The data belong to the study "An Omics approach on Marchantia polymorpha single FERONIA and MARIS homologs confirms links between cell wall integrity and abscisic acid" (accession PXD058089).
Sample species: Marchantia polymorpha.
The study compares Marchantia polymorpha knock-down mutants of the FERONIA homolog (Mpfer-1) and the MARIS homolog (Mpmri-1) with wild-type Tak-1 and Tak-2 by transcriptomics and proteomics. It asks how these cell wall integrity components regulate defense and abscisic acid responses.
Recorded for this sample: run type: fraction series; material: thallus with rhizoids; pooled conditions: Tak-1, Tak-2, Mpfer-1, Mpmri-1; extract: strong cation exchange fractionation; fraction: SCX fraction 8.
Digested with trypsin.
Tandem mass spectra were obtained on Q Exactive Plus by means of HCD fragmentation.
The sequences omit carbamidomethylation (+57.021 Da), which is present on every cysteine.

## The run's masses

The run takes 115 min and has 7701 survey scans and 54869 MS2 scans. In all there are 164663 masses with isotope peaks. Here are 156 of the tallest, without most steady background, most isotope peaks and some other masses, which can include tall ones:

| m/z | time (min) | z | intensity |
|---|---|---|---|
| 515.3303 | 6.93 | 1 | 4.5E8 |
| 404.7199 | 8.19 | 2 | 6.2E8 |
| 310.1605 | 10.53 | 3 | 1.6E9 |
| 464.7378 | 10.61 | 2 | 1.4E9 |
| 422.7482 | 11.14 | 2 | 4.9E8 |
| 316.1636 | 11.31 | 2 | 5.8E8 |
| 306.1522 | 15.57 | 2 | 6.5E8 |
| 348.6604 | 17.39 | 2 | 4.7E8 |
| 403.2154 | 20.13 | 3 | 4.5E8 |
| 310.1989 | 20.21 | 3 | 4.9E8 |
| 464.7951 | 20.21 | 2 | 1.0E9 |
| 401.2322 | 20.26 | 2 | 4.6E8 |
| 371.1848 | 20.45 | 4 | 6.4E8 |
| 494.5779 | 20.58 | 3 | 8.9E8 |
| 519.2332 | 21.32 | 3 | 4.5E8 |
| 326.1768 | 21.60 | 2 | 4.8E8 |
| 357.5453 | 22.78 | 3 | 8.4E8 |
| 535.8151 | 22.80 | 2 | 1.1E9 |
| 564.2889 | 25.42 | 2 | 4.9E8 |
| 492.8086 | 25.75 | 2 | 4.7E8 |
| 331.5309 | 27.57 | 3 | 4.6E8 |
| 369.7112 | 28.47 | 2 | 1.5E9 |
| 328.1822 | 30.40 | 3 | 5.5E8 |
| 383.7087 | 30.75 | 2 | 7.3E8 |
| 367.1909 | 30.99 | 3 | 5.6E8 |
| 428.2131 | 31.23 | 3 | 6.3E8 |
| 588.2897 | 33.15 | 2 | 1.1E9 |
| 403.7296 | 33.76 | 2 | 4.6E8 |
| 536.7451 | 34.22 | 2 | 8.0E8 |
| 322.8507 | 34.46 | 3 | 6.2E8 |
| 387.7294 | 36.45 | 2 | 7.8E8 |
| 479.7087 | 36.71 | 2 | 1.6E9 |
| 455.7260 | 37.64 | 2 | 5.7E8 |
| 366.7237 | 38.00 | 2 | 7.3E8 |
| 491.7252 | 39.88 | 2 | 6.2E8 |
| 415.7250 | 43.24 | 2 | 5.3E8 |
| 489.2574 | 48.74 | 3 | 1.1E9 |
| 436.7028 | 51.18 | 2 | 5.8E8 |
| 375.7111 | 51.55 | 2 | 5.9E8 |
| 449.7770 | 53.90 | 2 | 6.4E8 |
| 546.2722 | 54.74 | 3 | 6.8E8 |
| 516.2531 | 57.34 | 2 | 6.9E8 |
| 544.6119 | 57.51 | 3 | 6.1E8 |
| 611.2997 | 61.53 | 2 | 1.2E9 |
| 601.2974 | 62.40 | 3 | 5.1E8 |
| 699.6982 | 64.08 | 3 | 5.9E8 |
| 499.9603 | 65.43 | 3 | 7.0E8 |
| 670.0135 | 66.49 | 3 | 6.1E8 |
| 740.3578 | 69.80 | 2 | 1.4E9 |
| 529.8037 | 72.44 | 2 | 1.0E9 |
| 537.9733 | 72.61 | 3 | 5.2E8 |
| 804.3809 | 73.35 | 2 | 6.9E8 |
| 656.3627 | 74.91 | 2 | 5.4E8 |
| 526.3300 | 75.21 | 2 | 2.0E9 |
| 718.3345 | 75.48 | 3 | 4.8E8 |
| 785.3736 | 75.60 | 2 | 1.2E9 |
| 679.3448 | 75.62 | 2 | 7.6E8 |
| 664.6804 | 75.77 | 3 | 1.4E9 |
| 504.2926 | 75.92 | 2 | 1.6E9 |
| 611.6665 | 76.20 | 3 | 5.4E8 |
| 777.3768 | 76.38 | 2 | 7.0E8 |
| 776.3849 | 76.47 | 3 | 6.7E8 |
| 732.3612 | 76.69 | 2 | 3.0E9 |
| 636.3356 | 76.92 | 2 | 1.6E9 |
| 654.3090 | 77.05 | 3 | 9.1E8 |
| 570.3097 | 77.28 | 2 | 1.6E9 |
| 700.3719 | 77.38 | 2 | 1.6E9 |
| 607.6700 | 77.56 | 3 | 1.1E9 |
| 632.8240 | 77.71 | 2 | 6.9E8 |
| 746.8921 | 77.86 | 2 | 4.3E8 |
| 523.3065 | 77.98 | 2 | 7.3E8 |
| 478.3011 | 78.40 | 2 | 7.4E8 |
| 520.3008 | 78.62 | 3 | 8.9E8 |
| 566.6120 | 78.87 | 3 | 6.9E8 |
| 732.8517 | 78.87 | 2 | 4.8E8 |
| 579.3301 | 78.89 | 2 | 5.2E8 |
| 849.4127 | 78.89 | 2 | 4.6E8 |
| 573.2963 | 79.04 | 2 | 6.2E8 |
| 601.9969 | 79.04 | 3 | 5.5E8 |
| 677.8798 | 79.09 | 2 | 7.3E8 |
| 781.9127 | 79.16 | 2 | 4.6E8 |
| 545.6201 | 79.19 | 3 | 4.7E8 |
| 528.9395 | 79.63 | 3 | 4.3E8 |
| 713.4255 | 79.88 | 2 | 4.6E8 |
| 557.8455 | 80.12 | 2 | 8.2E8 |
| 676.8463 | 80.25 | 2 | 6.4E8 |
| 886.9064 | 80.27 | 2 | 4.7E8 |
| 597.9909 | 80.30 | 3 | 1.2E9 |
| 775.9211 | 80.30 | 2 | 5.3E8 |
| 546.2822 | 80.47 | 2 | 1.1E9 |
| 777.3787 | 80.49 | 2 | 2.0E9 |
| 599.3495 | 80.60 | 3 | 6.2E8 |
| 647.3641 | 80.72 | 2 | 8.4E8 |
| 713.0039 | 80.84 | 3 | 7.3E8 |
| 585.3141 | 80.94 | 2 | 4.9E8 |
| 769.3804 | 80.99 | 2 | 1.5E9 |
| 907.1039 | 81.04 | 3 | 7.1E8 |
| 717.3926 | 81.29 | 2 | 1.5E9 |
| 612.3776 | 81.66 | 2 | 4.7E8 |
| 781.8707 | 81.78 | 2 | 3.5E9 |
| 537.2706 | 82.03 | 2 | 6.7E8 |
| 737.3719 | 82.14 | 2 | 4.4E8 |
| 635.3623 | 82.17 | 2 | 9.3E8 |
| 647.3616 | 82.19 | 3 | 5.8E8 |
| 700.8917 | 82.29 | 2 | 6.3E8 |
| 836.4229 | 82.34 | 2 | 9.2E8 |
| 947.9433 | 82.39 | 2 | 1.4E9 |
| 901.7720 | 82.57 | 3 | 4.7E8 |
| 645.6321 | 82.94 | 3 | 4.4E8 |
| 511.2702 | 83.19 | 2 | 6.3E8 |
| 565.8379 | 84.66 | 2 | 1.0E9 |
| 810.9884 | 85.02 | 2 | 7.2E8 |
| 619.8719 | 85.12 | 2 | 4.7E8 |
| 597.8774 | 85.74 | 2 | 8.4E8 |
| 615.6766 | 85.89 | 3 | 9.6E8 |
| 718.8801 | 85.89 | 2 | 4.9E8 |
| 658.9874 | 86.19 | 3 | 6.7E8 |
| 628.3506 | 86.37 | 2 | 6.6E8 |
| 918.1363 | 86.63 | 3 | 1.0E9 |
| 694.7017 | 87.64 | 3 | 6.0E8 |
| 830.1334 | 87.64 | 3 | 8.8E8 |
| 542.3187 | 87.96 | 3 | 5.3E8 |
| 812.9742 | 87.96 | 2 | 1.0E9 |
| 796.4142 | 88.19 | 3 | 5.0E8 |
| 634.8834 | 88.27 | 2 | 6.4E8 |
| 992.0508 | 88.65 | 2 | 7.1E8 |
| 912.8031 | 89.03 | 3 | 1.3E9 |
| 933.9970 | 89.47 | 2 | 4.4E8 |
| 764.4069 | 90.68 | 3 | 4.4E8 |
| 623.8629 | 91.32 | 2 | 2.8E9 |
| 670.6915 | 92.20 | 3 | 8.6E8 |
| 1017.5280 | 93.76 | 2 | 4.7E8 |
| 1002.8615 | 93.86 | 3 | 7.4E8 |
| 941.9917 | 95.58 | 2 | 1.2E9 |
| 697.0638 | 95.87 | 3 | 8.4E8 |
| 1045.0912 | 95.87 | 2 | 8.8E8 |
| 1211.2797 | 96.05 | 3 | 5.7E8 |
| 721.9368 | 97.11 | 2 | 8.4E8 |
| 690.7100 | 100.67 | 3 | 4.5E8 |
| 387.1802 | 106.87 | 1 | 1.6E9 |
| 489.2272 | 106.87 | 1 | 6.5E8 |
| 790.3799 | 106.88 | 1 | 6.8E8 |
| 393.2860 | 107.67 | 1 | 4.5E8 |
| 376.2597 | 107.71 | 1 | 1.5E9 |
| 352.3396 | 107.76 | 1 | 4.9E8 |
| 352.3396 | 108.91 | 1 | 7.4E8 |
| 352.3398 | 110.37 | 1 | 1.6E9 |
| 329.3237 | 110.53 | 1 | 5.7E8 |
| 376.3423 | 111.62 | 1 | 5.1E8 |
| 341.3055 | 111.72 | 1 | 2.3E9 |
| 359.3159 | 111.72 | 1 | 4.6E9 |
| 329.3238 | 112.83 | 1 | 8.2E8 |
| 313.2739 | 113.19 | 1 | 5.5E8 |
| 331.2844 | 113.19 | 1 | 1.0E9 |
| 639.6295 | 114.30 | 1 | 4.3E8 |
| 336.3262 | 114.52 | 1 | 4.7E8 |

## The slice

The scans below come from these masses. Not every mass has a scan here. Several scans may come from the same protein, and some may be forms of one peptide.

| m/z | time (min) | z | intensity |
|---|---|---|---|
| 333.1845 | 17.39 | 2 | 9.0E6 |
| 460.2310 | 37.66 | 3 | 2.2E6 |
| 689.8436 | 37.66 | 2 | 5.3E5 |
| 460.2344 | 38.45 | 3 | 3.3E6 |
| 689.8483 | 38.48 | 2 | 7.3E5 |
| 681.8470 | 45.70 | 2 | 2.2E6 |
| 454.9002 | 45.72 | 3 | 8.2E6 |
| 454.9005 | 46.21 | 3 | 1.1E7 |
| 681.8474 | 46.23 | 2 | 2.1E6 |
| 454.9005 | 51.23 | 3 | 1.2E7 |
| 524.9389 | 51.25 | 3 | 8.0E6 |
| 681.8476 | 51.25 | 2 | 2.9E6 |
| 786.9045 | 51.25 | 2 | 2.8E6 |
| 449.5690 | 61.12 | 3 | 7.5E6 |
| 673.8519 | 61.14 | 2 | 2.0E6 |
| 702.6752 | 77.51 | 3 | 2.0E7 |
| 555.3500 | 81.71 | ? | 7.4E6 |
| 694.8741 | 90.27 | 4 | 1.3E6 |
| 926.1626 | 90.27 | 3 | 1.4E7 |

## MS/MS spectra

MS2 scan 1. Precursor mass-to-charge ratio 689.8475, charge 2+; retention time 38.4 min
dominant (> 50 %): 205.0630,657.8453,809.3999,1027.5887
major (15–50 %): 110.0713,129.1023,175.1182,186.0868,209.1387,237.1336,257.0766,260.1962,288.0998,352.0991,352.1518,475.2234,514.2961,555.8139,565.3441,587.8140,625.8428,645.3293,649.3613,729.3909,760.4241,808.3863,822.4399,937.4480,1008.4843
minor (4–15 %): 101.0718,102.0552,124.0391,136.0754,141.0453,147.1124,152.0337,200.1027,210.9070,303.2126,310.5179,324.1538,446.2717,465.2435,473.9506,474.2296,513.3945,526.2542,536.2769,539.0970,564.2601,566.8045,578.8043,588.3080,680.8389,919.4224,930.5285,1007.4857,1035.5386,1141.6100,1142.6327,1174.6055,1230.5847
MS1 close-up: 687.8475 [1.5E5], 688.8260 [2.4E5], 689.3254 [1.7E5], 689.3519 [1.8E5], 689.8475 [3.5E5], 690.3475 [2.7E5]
What each peak is:
ion	m/z
y1+ +R	175.1182
y2+ +K	303.2126
y6+	760.4241
y8+ +GI	930.5285
y9+ +P	1027.5887
y9++	514.2961
y10+ +M[+15.9949]	1174.6055
y10++	587.8140
b2+ +GM[+15.9949]	205.0630
b3+ +M[+15.9949]	352.0991
y10-CH4SO++	555.8139
y10-H2O++	578.8043
b3-CH4SO+	288.0998
prec-CH4SO++	657.8453
prec-H2O++	680.8389
imm(Q)	101.0718
Peptide: GM[+15.9949]M[+15.9949]PGIQDTLKR [98%]

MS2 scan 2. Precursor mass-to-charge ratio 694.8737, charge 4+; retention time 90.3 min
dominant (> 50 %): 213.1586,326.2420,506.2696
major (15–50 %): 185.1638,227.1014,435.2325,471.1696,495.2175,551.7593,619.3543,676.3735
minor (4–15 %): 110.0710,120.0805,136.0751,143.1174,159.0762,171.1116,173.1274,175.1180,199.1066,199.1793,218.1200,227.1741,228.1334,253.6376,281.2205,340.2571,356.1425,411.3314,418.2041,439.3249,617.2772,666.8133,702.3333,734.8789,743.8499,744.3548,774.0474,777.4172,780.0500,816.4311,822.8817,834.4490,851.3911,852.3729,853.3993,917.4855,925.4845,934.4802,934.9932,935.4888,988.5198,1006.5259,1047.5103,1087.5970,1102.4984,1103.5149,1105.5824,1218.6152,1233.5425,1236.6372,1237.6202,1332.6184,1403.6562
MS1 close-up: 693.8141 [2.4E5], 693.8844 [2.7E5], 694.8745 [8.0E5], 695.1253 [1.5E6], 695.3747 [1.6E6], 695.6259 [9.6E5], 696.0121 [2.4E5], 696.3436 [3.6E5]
What each peak is:
ion	m/z
y1+ +R	175.1180
y3+ +PY	435.2325
y3++	218.1200
y4+ +A	506.2696
y4++	253.6376
y5+ +I	619.3543
y6+ +G	676.3735
y7+ +T	777.4172
y8+ +G	834.4490
y9+ +T	935.4888
y12+ +MVA	1236.6372
y22+++	780.0500
b2+ +VL	213.1586
b3+ +L	326.2420
b4+ +L	439.3249
y3-NH3+	418.2041
y8-H2O+	816.4311
y9-H2O+	917.4855
y12-H2O+	1218.6152
y14-H2O++	734.8789
y18-H2O++	925.4845
y20-H2O++	1047.5103
b9-H2O+	988.5198
a2+	185.1638
a4+	411.3314
int AV-CO	143.1174
int TG	159.0762
int AV	171.1116
int PE-CO	199.1066
int LL-CO	199.1793
int PE	227.1014
int LL	227.1741
int LLL	340.2571
int PEE	356.1425
int PEED	471.1696
imm(H)	110.0710
imm(Y)	136.0751
Peptide: VLLLPEEDPNAVHIMVATGTGIAPYR [99%]

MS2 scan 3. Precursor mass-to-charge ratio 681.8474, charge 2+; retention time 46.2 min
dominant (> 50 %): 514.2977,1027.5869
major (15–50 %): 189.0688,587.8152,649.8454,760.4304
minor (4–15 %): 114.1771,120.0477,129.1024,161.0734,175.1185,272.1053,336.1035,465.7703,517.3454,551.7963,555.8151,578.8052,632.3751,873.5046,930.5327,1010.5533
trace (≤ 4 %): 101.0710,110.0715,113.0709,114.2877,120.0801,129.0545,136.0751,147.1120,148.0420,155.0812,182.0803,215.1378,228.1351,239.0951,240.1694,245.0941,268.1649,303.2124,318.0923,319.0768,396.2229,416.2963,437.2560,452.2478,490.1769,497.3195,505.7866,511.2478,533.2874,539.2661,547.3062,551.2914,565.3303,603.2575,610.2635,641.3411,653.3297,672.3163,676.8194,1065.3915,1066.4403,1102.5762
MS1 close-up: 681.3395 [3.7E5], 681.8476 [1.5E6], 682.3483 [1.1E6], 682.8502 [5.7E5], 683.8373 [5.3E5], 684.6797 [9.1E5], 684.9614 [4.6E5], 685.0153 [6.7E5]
Compared with scan 1, this peptide measures about 16.00 Da lighter. Shared peaks include scan 1's y1+, y2+, y6+, y8+, y9+, y9++ and y10++. Moved by the same mass: scan 1's b2+ to 189.0688, b3+ to 336.1035.
What each peak is:
ion	m/z
y1+ +R	175.1185
y2+ +K	303.2124
y3+ +L	416.2963
y4+ +T	517.3454
y5+ +D	632.3751
y6+ +Q	760.4304
y7+ +I	873.5046
y7++	437.2560
y8+ +G	930.5327
y8++	465.7703
y9+ +P	1027.5869
y9++	514.2977
y10++ +M[+15.9949]	587.8152
y11++ +M	653.3297
b2+ +GM	189.0688
b3+ +M[+15.9949]	336.1035
b5+ +PG	490.1769
b6+ +I	603.2575
y9-NH3+	1010.5533
y9-NH3++	505.7866
y10-CH4SO++	555.8151
y10-H2O++	578.8052
b3-CH4SO+	272.1053
b3-H2O+	318.0923
b6-CH4SO+	539.2661
a2+	161.0734
prec-CH4SO++	649.8454
int PG	155.0812
int TL	215.1378
int M[+15.9949]P	245.0941
int PGI	268.1649
int PGIQ	396.2229
int PGIQD	511.2478
imm(Q)	101.0710
Peptide: GMM[+15.9949]PGIQDTLKR [99%]

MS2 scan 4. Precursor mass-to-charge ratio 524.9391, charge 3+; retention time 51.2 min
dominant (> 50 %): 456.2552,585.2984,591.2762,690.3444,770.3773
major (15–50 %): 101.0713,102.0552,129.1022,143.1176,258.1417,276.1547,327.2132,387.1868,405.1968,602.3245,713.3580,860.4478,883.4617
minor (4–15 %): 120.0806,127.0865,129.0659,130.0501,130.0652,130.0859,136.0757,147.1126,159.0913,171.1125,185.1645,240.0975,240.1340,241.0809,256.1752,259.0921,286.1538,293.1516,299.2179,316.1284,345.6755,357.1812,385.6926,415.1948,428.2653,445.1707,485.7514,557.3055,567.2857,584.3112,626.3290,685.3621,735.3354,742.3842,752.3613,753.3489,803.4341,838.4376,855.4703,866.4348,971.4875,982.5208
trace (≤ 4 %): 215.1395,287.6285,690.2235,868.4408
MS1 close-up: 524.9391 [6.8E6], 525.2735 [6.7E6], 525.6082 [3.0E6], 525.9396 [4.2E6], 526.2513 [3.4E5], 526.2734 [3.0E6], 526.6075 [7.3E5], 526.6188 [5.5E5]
What each peak is:
ion	m/z
y1+ +K	147.1126
y2+ +E	276.1547
y3+ +E	405.1968
y4+ +W	591.2762
y5+ +V	690.3444
y5++	345.6755
y6+ +I	803.4341
y7+ +G	860.4478
b2+ +RV	256.1752
b3+ +A	327.2132
b4+ +E	456.2552
b5+ +E	585.2984
b5++	293.1516
b6+ +Q	713.3580
b6++	357.1812
b7+ +G	770.3773
b7++	385.6926
b8+ +I	883.4617
b9+ +V	982.5208
y1-H2O+	129.1022
y1-NH3+	130.0859
y2-H2O+	258.1417
y3-H2O+	387.1868
y4-NH3++	287.6285
y8-NH3+	971.4875
y8-H2O++	485.7514
b2-NH3++	120.0806
b5-H2O+	567.2857
b7-H2O+	752.3613
b7-NH3+	753.3489
b8-NH3+	866.4348
a3+	299.2179
a5+	557.3055
a6+	685.3621
a7+	742.3842
a8+	855.4703
int VA-CO	143.1176
int VA	171.1125
int EE-H2O	241.0809
int EE	259.0921
int VW	286.1538
int WE	316.1284
int VWE	415.1948
int WEE	445.1707
imm(Q)	101.0713
imm(E)	102.0552
imm(W)	159.0913
Peptide: RVAEEQGIVWEEK [99%]

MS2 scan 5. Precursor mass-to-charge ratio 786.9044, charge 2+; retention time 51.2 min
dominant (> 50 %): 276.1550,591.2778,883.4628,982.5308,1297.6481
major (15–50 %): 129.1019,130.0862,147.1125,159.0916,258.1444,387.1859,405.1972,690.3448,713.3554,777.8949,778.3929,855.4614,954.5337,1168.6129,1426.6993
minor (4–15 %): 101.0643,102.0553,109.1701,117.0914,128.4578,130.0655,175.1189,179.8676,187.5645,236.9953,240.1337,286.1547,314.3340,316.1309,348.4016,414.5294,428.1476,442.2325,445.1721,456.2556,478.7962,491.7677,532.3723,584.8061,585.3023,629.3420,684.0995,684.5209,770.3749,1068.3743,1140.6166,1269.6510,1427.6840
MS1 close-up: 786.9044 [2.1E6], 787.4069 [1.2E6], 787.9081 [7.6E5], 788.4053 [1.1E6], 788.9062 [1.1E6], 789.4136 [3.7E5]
Same neutral mass as scan 4, in a different charge state and at about the same time. Shared peaks include that scan's b7+, b8+, b9+, y1+, y2+, y3+, y4+ and y5+.
What each peak is:
ion	m/z
y1+ +K	147.1125
y2+ +E	276.1550
y3+ +E	405.1972
y4+ +W	591.2778
y5+ +V	690.3448
b4+	456.2556
b5+ +E	585.3023
b6+ +Q	713.3554
b7+ +G	770.3749
b8+ +I	883.4628
b8++	442.2325
b9+ +V	982.5308
b9++	491.7677
b10+ +W	1168.6129
b10++	584.8061
b11+ +E	1297.6481
b12+ +E	1426.6993
y1-H2O+	129.1019
y1-NH3+	130.0862
y2-H2O+	258.1444
y3-H2O+	387.1859
a8+	855.4614
a9+	954.5337
a10+	1140.6166
a11+	1269.6510
prec-H2O++	777.8949
prec-NH3++	778.3929
int VW	286.1547
int WE	316.1309
int WEE	445.1721
imm(E)	102.0553
imm(W)	159.0916
Peptide: RVAEEQGIVWEEK [99%]

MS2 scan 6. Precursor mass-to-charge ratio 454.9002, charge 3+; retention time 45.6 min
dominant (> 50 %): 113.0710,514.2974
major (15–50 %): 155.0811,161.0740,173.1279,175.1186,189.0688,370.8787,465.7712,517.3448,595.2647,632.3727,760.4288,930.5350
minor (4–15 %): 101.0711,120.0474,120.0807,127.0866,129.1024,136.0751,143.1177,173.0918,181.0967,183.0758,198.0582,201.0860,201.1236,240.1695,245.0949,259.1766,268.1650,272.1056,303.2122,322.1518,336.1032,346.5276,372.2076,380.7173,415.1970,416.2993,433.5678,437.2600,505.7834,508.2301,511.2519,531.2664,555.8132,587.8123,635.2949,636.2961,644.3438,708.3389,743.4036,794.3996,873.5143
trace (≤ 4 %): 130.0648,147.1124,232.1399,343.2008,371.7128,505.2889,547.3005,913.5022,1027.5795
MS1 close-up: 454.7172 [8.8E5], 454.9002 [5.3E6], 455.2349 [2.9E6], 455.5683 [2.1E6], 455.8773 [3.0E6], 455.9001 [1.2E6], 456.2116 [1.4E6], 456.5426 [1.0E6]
The same neutral mass as scan 3, in a different charge state. Shared peaks include scan 3's y6+, y7+, y7++, y8+, y8++, y9+, y9++ and y10++.
What each peak is:
ion	m/z
y1+ +R	175.1186
y2+ +K	303.2122
y3+ +L	416.2993
y4+ +T	517.3448
y4++	259.1766
y5+ +D	632.3727
y6+ +Q	760.4288
y6++	380.7173
y7+ +I	873.5143
y7++	437.2600
y8+ +G	930.5350
y8++	465.7712
y9+ +P	1027.5795
y9++	514.2974
y9+++	343.2008
y10++ +M[+15.9949]	587.8123
b2+ +GM	189.0688
b3+ +M[+15.9949]	336.1032
y6-NH3+	743.4036
y6-H2O++	371.7128
y6-NH3++	372.2076
y8-NH3+	913.5022
y9-H2O++	505.2889
y9-NH3++	505.7834
y10-CH4SO++	555.8132
b3-CH4SO+	272.1056
a2+	161.0740
prec-CH4SO+++	433.5678
int PG-CO	127.0866
int PG	155.0811
int M[+15.9949]P	245.0949
int PGI	268.1650
int M[+15.9949]PGI	415.1970
int PGIQD	511.2519
imm(Q)	101.0711
Peptide: GMM[+15.9949]PGIQDTLKR [99%]

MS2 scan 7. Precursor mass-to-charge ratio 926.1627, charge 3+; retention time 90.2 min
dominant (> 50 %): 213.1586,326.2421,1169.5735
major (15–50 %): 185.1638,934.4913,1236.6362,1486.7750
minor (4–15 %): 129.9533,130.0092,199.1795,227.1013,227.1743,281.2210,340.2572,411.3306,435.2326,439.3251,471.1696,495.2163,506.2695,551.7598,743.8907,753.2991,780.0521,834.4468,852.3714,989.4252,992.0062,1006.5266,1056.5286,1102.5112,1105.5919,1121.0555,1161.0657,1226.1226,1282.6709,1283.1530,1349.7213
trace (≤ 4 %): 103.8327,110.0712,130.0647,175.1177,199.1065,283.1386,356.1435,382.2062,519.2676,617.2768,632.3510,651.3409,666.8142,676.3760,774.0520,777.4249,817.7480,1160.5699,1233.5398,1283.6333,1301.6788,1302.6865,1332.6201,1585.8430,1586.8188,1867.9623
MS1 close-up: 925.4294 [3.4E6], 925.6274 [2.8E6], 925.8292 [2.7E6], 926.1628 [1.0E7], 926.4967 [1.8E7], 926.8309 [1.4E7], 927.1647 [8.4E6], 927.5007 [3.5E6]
The same neutral mass as scan 2, at another charge and at about the same time. Recurring here: scan 2's b4+, y1+, y3+, y4+, y6+, y7+, y8+ and y12+.
What each peak is:
ion	m/z
y1+ +R	175.1177
y3+ +PY	435.2326
y4+ +A	506.2695
y6+ +GI	676.3760
y7+ +T	777.4249
y8+ +G	834.4468
y11+ +VAT	1105.5919
y12+ +M	1236.6362
y13+ +I	1349.7213
y14+ +H	1486.7750
y14++	743.8907
y15+ +V	1585.8430
y18+ +PNA	1867.9623
y18++	934.4913
y19++ +D	992.0062
y20++ +E	1056.5286
y21++ +E	1121.0555
y22++ +P	1169.5735
y23++ +L	1226.1226
y23+++	817.7480
y24++ +L	1282.6709
b2+ +VL	213.1586
b3+ +L	326.2421
b4+ +L	439.3251
b25++	1301.6788
y22-H2O++	1160.5699
y22-NH3++	1161.0657
a2+	185.1638
a4+	411.3306
int PE-CO	199.1065
int LL-CO	199.1795
int PE	227.1013
int LL	227.1743
int PNA	283.1386
int LLL	340.2572
int PEE	356.1435
int PNAV	382.2062
int PEED	471.1696
int PNAVH	519.2676
int PNAVHI	632.3510
imm(H)	110.0712
Peptide: VLLLPEEDPNAVHIMVATGTGIAPYR [99%]

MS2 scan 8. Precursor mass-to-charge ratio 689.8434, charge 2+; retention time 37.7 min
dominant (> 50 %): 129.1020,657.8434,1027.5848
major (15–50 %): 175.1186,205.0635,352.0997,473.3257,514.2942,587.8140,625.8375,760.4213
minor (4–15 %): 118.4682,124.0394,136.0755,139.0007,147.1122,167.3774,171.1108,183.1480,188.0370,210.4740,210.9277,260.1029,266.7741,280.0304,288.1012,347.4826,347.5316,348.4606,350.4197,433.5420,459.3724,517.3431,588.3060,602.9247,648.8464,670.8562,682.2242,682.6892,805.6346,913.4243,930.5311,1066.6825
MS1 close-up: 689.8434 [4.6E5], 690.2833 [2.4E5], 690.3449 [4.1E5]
The same precursor as scan 1. Shared peaks include scan 1's b2+, b3+, y1+, y6+, y8+, y9+, y9++ and y10++.
What each peak is:
ion	m/z
y1+ +R	175.1186
y4+ +TLK	517.3431
y6+ +QD	760.4213
y8+ +GI	930.5311
y9+ +P	1027.5848
y9++	514.2942
y10++ +M[+15.9949]	587.8140
b2+ +GM[+15.9949]	205.0635
b3+ +M[+15.9949]	352.0997
b3-CH4SO+	288.1012
prec-CH4SO++	657.8434
Peptide: GM[+15.9949]M[+15.9949]PGIQDTLKR [99%]

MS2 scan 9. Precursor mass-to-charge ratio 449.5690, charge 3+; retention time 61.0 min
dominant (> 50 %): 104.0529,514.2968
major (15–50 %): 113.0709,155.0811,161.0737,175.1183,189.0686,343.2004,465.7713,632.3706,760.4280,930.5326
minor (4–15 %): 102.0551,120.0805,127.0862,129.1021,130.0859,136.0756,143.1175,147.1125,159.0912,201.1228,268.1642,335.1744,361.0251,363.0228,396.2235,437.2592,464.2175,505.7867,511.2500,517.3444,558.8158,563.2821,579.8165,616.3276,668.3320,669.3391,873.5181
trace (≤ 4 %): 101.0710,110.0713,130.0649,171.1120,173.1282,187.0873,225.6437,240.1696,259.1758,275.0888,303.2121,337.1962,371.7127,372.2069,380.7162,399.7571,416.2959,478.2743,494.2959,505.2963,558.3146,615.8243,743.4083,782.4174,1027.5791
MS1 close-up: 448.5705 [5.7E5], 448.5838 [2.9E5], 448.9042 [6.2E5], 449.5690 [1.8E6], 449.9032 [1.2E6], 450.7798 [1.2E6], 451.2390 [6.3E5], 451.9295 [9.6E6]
Relative to scan 6, the neutral mass is about 15.99 Da lighter. Recurring here: that scan's y6++, y7+, y7++, y8+, y8++, y9+, y9++ and y9+++. Moved by the same mass, divided by the ion's charge: scan 6's y10++ to 579.8165.
What each peak is:
ion	m/z
y1+ +R	175.1183
y2+ +K	303.2121
y3+ +L	416.2959
y4+ +T	517.3444
y4++	259.1758
y5+ +D	632.3706
y6+ +Q	760.4280
y6++	380.7162
y7+ +I	873.5181
y7++	437.2592
y8+ +G	930.5326
y8++	465.7713
y9+ +P	1027.5791
y9++	514.2968
y9+++	343.2004
y10++ +M	579.8165
b2+ +GM	189.0686
y6-NH3+	743.4083
y6-H2O++	371.7127
y6-NH3++	372.2069
y9-H2O++	505.2963
y9-NH3++	505.7867
a2+	161.0737
int PG-CO	127.0862
int GI-CO	143.1175
int PG	155.0811
int GI	171.1120
int PGI	268.1642
int PGIQ	396.2235
int PGIQD	511.2500
imm(Q)	101.0710
imm(M)	104.0529
Peptide: GMMPGIQDTLKR [99%]
Probably mixed in: ERPIGDLVEGMK (3+, m/z 448.57): y1+ 147.1125, y3+ 335.1744, y4+ 464.2175, y5+ 563.2821, b6+ 668.3320

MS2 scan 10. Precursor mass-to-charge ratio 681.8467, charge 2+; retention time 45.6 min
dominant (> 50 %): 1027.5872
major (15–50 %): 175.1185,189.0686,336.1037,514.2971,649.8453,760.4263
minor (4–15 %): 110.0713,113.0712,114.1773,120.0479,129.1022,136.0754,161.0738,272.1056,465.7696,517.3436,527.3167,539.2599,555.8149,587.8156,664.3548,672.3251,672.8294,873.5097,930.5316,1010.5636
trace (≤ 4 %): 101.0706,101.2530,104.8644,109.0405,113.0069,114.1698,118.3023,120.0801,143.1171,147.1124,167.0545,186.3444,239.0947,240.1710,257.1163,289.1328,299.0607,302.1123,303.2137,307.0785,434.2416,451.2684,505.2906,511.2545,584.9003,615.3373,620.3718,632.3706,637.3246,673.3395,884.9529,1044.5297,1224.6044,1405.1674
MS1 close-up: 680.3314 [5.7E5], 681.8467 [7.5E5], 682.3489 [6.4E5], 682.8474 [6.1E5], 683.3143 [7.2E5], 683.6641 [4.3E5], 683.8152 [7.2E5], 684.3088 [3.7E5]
Same neutral mass as scan 6, in a different charge state and at about the same time. The peaks in common include scan 6's y5+, y6+, y7+, y8+, y8++, y9+, y9++ and y10++.
What each peak is:
ion	m/z
y1+ +R	175.1185
y2+ +K	303.2137
y4+ +TL	517.3436
y5+ +D	632.3706
y6+ +Q	760.4263
y7+ +I	873.5097
y8+ +G	930.5316
y8++	465.7696
y9+ +P	1027.5872
y9++	514.2971
y10++ +M[+15.9949]	587.8156
b2+ +GM	189.0686
b3+ +M[+15.9949]	336.1037
y9-NH3+	1010.5636
y9-H2O++	505.2906
y10-CH4SO++	555.8149
b3-CH4SO+	272.1056
b6-CH4SO+	539.2599
a2+	161.0738
prec-CH4SO++	649.8453
imm(Q)	101.0706
Peptide: GMM[+15.9949]PGIQDTLKR [99%]

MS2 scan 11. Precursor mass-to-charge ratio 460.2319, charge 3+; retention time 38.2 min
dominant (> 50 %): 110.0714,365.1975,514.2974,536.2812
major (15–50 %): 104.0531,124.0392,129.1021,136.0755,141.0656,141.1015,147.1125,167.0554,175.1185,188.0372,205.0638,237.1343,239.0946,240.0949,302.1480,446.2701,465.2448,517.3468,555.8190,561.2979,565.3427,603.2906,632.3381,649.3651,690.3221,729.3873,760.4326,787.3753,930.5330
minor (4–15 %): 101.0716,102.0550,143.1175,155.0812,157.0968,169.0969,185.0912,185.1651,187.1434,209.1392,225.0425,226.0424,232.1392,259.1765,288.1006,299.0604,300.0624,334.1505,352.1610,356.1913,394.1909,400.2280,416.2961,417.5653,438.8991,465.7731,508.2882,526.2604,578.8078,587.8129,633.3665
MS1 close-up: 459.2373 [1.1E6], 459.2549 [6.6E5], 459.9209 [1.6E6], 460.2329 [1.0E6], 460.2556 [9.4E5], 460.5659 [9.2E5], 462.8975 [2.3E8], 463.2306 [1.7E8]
Same neutral mass as scan 8, at another charge and at about the same time. The peaks in common include scan 8's b2+, y1+, y4+, y6+, y8+, y9++ and y10++.
What each peak is:
ion	m/z
y1+ +R	175.1185
y3+ +LK	416.2961
y4+ +T	517.3468
y4++	259.1765
y6+ +QD	760.4326
y8+ +GI	930.5330
y8++	465.7731
y9++ +P	514.2974
y10++ +M[+15.9949]	587.8129
b2+ +GM[+15.9949]	205.0638
y10-CH4SO++	555.8190
y10-H2O++	578.8078
b2-CH4SO+	141.0656
b3-CH4SO+	288.1006
prec-CH4SO+++	438.8991
imm(Q)	101.0716
imm(M)	104.0531
Peptide: GM[+15.9949]M[+15.9949]PGIQDTLKR [99%]

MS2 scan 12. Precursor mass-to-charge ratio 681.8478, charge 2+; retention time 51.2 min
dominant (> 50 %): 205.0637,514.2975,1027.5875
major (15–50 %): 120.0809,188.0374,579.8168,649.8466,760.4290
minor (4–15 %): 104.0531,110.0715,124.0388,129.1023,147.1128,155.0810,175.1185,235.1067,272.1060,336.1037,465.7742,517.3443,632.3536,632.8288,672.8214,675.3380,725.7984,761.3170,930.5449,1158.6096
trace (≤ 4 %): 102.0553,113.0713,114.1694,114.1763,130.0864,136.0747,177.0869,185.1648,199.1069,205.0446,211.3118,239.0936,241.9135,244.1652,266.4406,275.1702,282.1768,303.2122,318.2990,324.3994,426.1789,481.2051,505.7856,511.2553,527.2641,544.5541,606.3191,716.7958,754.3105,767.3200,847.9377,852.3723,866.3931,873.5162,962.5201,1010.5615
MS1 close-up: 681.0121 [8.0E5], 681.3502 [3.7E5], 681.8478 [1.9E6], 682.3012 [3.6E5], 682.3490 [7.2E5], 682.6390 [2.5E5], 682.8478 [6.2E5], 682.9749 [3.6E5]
Same precursor as scan 3, but 5 min later. A modification may sit on another residue here, which would move the fragments between the two sites. Shared peaks include scan 3's y1+, y2+, y4+, y6+, y7+, y8++, y9+ and y9++.
What each peak is:
ion	m/z
y1+ +R	175.1185
y2+ +K	303.2122
y4+ +TL	517.3443
y6+ +QD	760.4290
y7+ +I	873.5162
y8++ +G	465.7742
y9+ +P	1027.5875
y9++	514.2975
y10++ +M	579.8168
b2+ +GM[+15.9949]	205.0637
b3+ +M	336.1037
y9-NH3+	1010.5615
y9-NH3++	505.7856
b3-CH4SO+	272.1060
b5-CH4SO+	426.1789
prec-CH4SO++	649.8466
int PG	155.0810
imm(M)	104.0531
Peptide: GM[+15.9949]MPGIQDTLKR [99%]

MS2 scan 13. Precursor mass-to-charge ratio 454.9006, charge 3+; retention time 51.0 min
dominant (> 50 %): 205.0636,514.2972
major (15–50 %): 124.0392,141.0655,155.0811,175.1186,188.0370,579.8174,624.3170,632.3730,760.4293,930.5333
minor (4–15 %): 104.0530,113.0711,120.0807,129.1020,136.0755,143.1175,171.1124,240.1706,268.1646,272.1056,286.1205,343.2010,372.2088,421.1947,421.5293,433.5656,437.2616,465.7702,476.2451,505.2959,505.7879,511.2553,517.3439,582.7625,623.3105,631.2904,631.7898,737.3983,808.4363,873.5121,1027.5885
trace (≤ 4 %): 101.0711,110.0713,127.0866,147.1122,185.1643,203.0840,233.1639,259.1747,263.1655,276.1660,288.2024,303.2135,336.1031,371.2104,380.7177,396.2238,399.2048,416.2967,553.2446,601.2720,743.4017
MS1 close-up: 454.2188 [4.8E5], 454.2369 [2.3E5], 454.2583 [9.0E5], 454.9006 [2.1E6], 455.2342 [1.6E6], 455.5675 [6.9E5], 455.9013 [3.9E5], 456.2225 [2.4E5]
Same neutral mass as scan 3, in a different charge state, but 5 min later. A modification may sit on another residue here, which would move the fragments between the two sites. Shared peaks include scan 3's y5+, y6+, y7+, y7++, y8+, y8++, y9+ and y9++.
What each peak is:
ion	m/z
y1+ +R	175.1186
y2+ +K	303.2135
y3+ +L	416.2967
y4+ +T	517.3439
y4++	259.1747
y5+ +D	632.3730
y6+ +Q	760.4293
y6++	380.7177
y7+ +I	873.5121
y7++	437.2616
y8+ +G	930.5333
y8++	465.7702
y9+ +P	1027.5885
y9++	514.2972
y9+++	343.2010
y10++ +M	579.8174
b2+ +GM[+15.9949]	205.0636
b3+ +M	336.1031
y6-NH3+	743.4017
y6-NH3++	372.2088
y9-H2O++	505.2959
y9-NH3++	505.7879
b2-CH4SO+	141.0655
b3-CH4SO+	272.1056
prec-CH4SO+++	433.5656
int PG-CO	127.0866
int GI-CO	143.1175
int PG	155.0811
int GI	171.1124
int PGI	268.1646
int MPG	286.1205
int PGIQ	396.2238
int MPGI	399.2048
imm(Q)	101.0711
imm(M)	104.0530
Peptide: GM[+15.9949]MPGIQDTLKR [99%]

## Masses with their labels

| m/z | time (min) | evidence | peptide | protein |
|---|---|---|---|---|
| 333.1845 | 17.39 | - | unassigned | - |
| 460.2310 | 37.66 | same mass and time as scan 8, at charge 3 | GM[+15.9949]M[+15.9949]PGIQDTLKR | Ferredoxin--NADP reductase, chloroplastic (A0AAF6BLY1) |
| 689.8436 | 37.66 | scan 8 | GM[+15.9949]M[+15.9949]PGIQDTLKR | Ferredoxin--NADP reductase, chloroplastic (A0AAF6BLY1) |
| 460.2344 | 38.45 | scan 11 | GM[+15.9949]M[+15.9949]PGIQDTLKR | Ferredoxin--NADP reductase, chloroplastic (A0AAF6BLY1) |
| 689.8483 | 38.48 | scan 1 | GM[+15.9949]M[+15.9949]PGIQDTLKR | Ferredoxin--NADP reductase, chloroplastic (A0AAF6BLY1) |
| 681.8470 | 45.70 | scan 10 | GMM[+15.9949]PGIQDTLKR | Ferredoxin--NADP reductase, chloroplastic (A0AAF6BLY1) |
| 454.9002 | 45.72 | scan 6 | GMM[+15.9949]PGIQDTLKR | Ferredoxin--NADP reductase, chloroplastic (A0AAF6BLY1) |
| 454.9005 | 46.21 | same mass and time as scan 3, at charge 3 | GMM[+15.9949]PGIQDTLKR | Ferredoxin--NADP reductase, chloroplastic (A0AAF6BLY1) |
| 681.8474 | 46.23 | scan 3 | GMM[+15.9949]PGIQDTLKR | Ferredoxin--NADP reductase, chloroplastic (A0AAF6BLY1) |
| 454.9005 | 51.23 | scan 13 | GM[+15.9949]MPGIQDTLKR | Ferredoxin--NADP reductase, chloroplastic (A0AAF6BLY1) |
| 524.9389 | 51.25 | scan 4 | RVAEEQGIVWEEK | Ferredoxin--NADP reductase, chloroplastic (A0AAF6BLY1) |
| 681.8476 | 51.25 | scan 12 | GM[+15.9949]MPGIQDTLKR | Ferredoxin--NADP reductase, chloroplastic (A0AAF6BLY1) |
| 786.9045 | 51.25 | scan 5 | RVAEEQGIVWEEK | Ferredoxin--NADP reductase, chloroplastic (A0AAF6BLY1) |
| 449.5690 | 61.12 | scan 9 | GMMPGIQDTLKR | Ferredoxin--NADP reductase, chloroplastic (A0AAF6BLY1) |
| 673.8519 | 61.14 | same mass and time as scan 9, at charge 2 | GMMPGIQDTLKR | Ferredoxin--NADP reductase, chloroplastic (A0AAF6BLY1) |
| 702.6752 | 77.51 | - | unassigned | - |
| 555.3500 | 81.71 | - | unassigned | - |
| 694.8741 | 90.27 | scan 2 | VLLLPEEDPNAVHIMVATGTGIAPYR | Ferredoxin--NADP reductase, chloroplastic (A0AAF6BLY1) |
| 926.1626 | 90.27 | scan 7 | VLLLPEEDPNAVHIMVATGTGIAPYR | Ferredoxin--NADP reductase, chloroplastic (A0AAF6BLY1) |

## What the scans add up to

- Scans 1, 2, 3, 4, 5, 6, 7, 8, 9, 10, 11, 12 and 13: 3 peptides of Ferredoxin--NADP reductase, chloroplastic (Mp_6g00090, A0AAF6BLY1). These scans cover residues 227-252 and 349-372 of its 387 residues.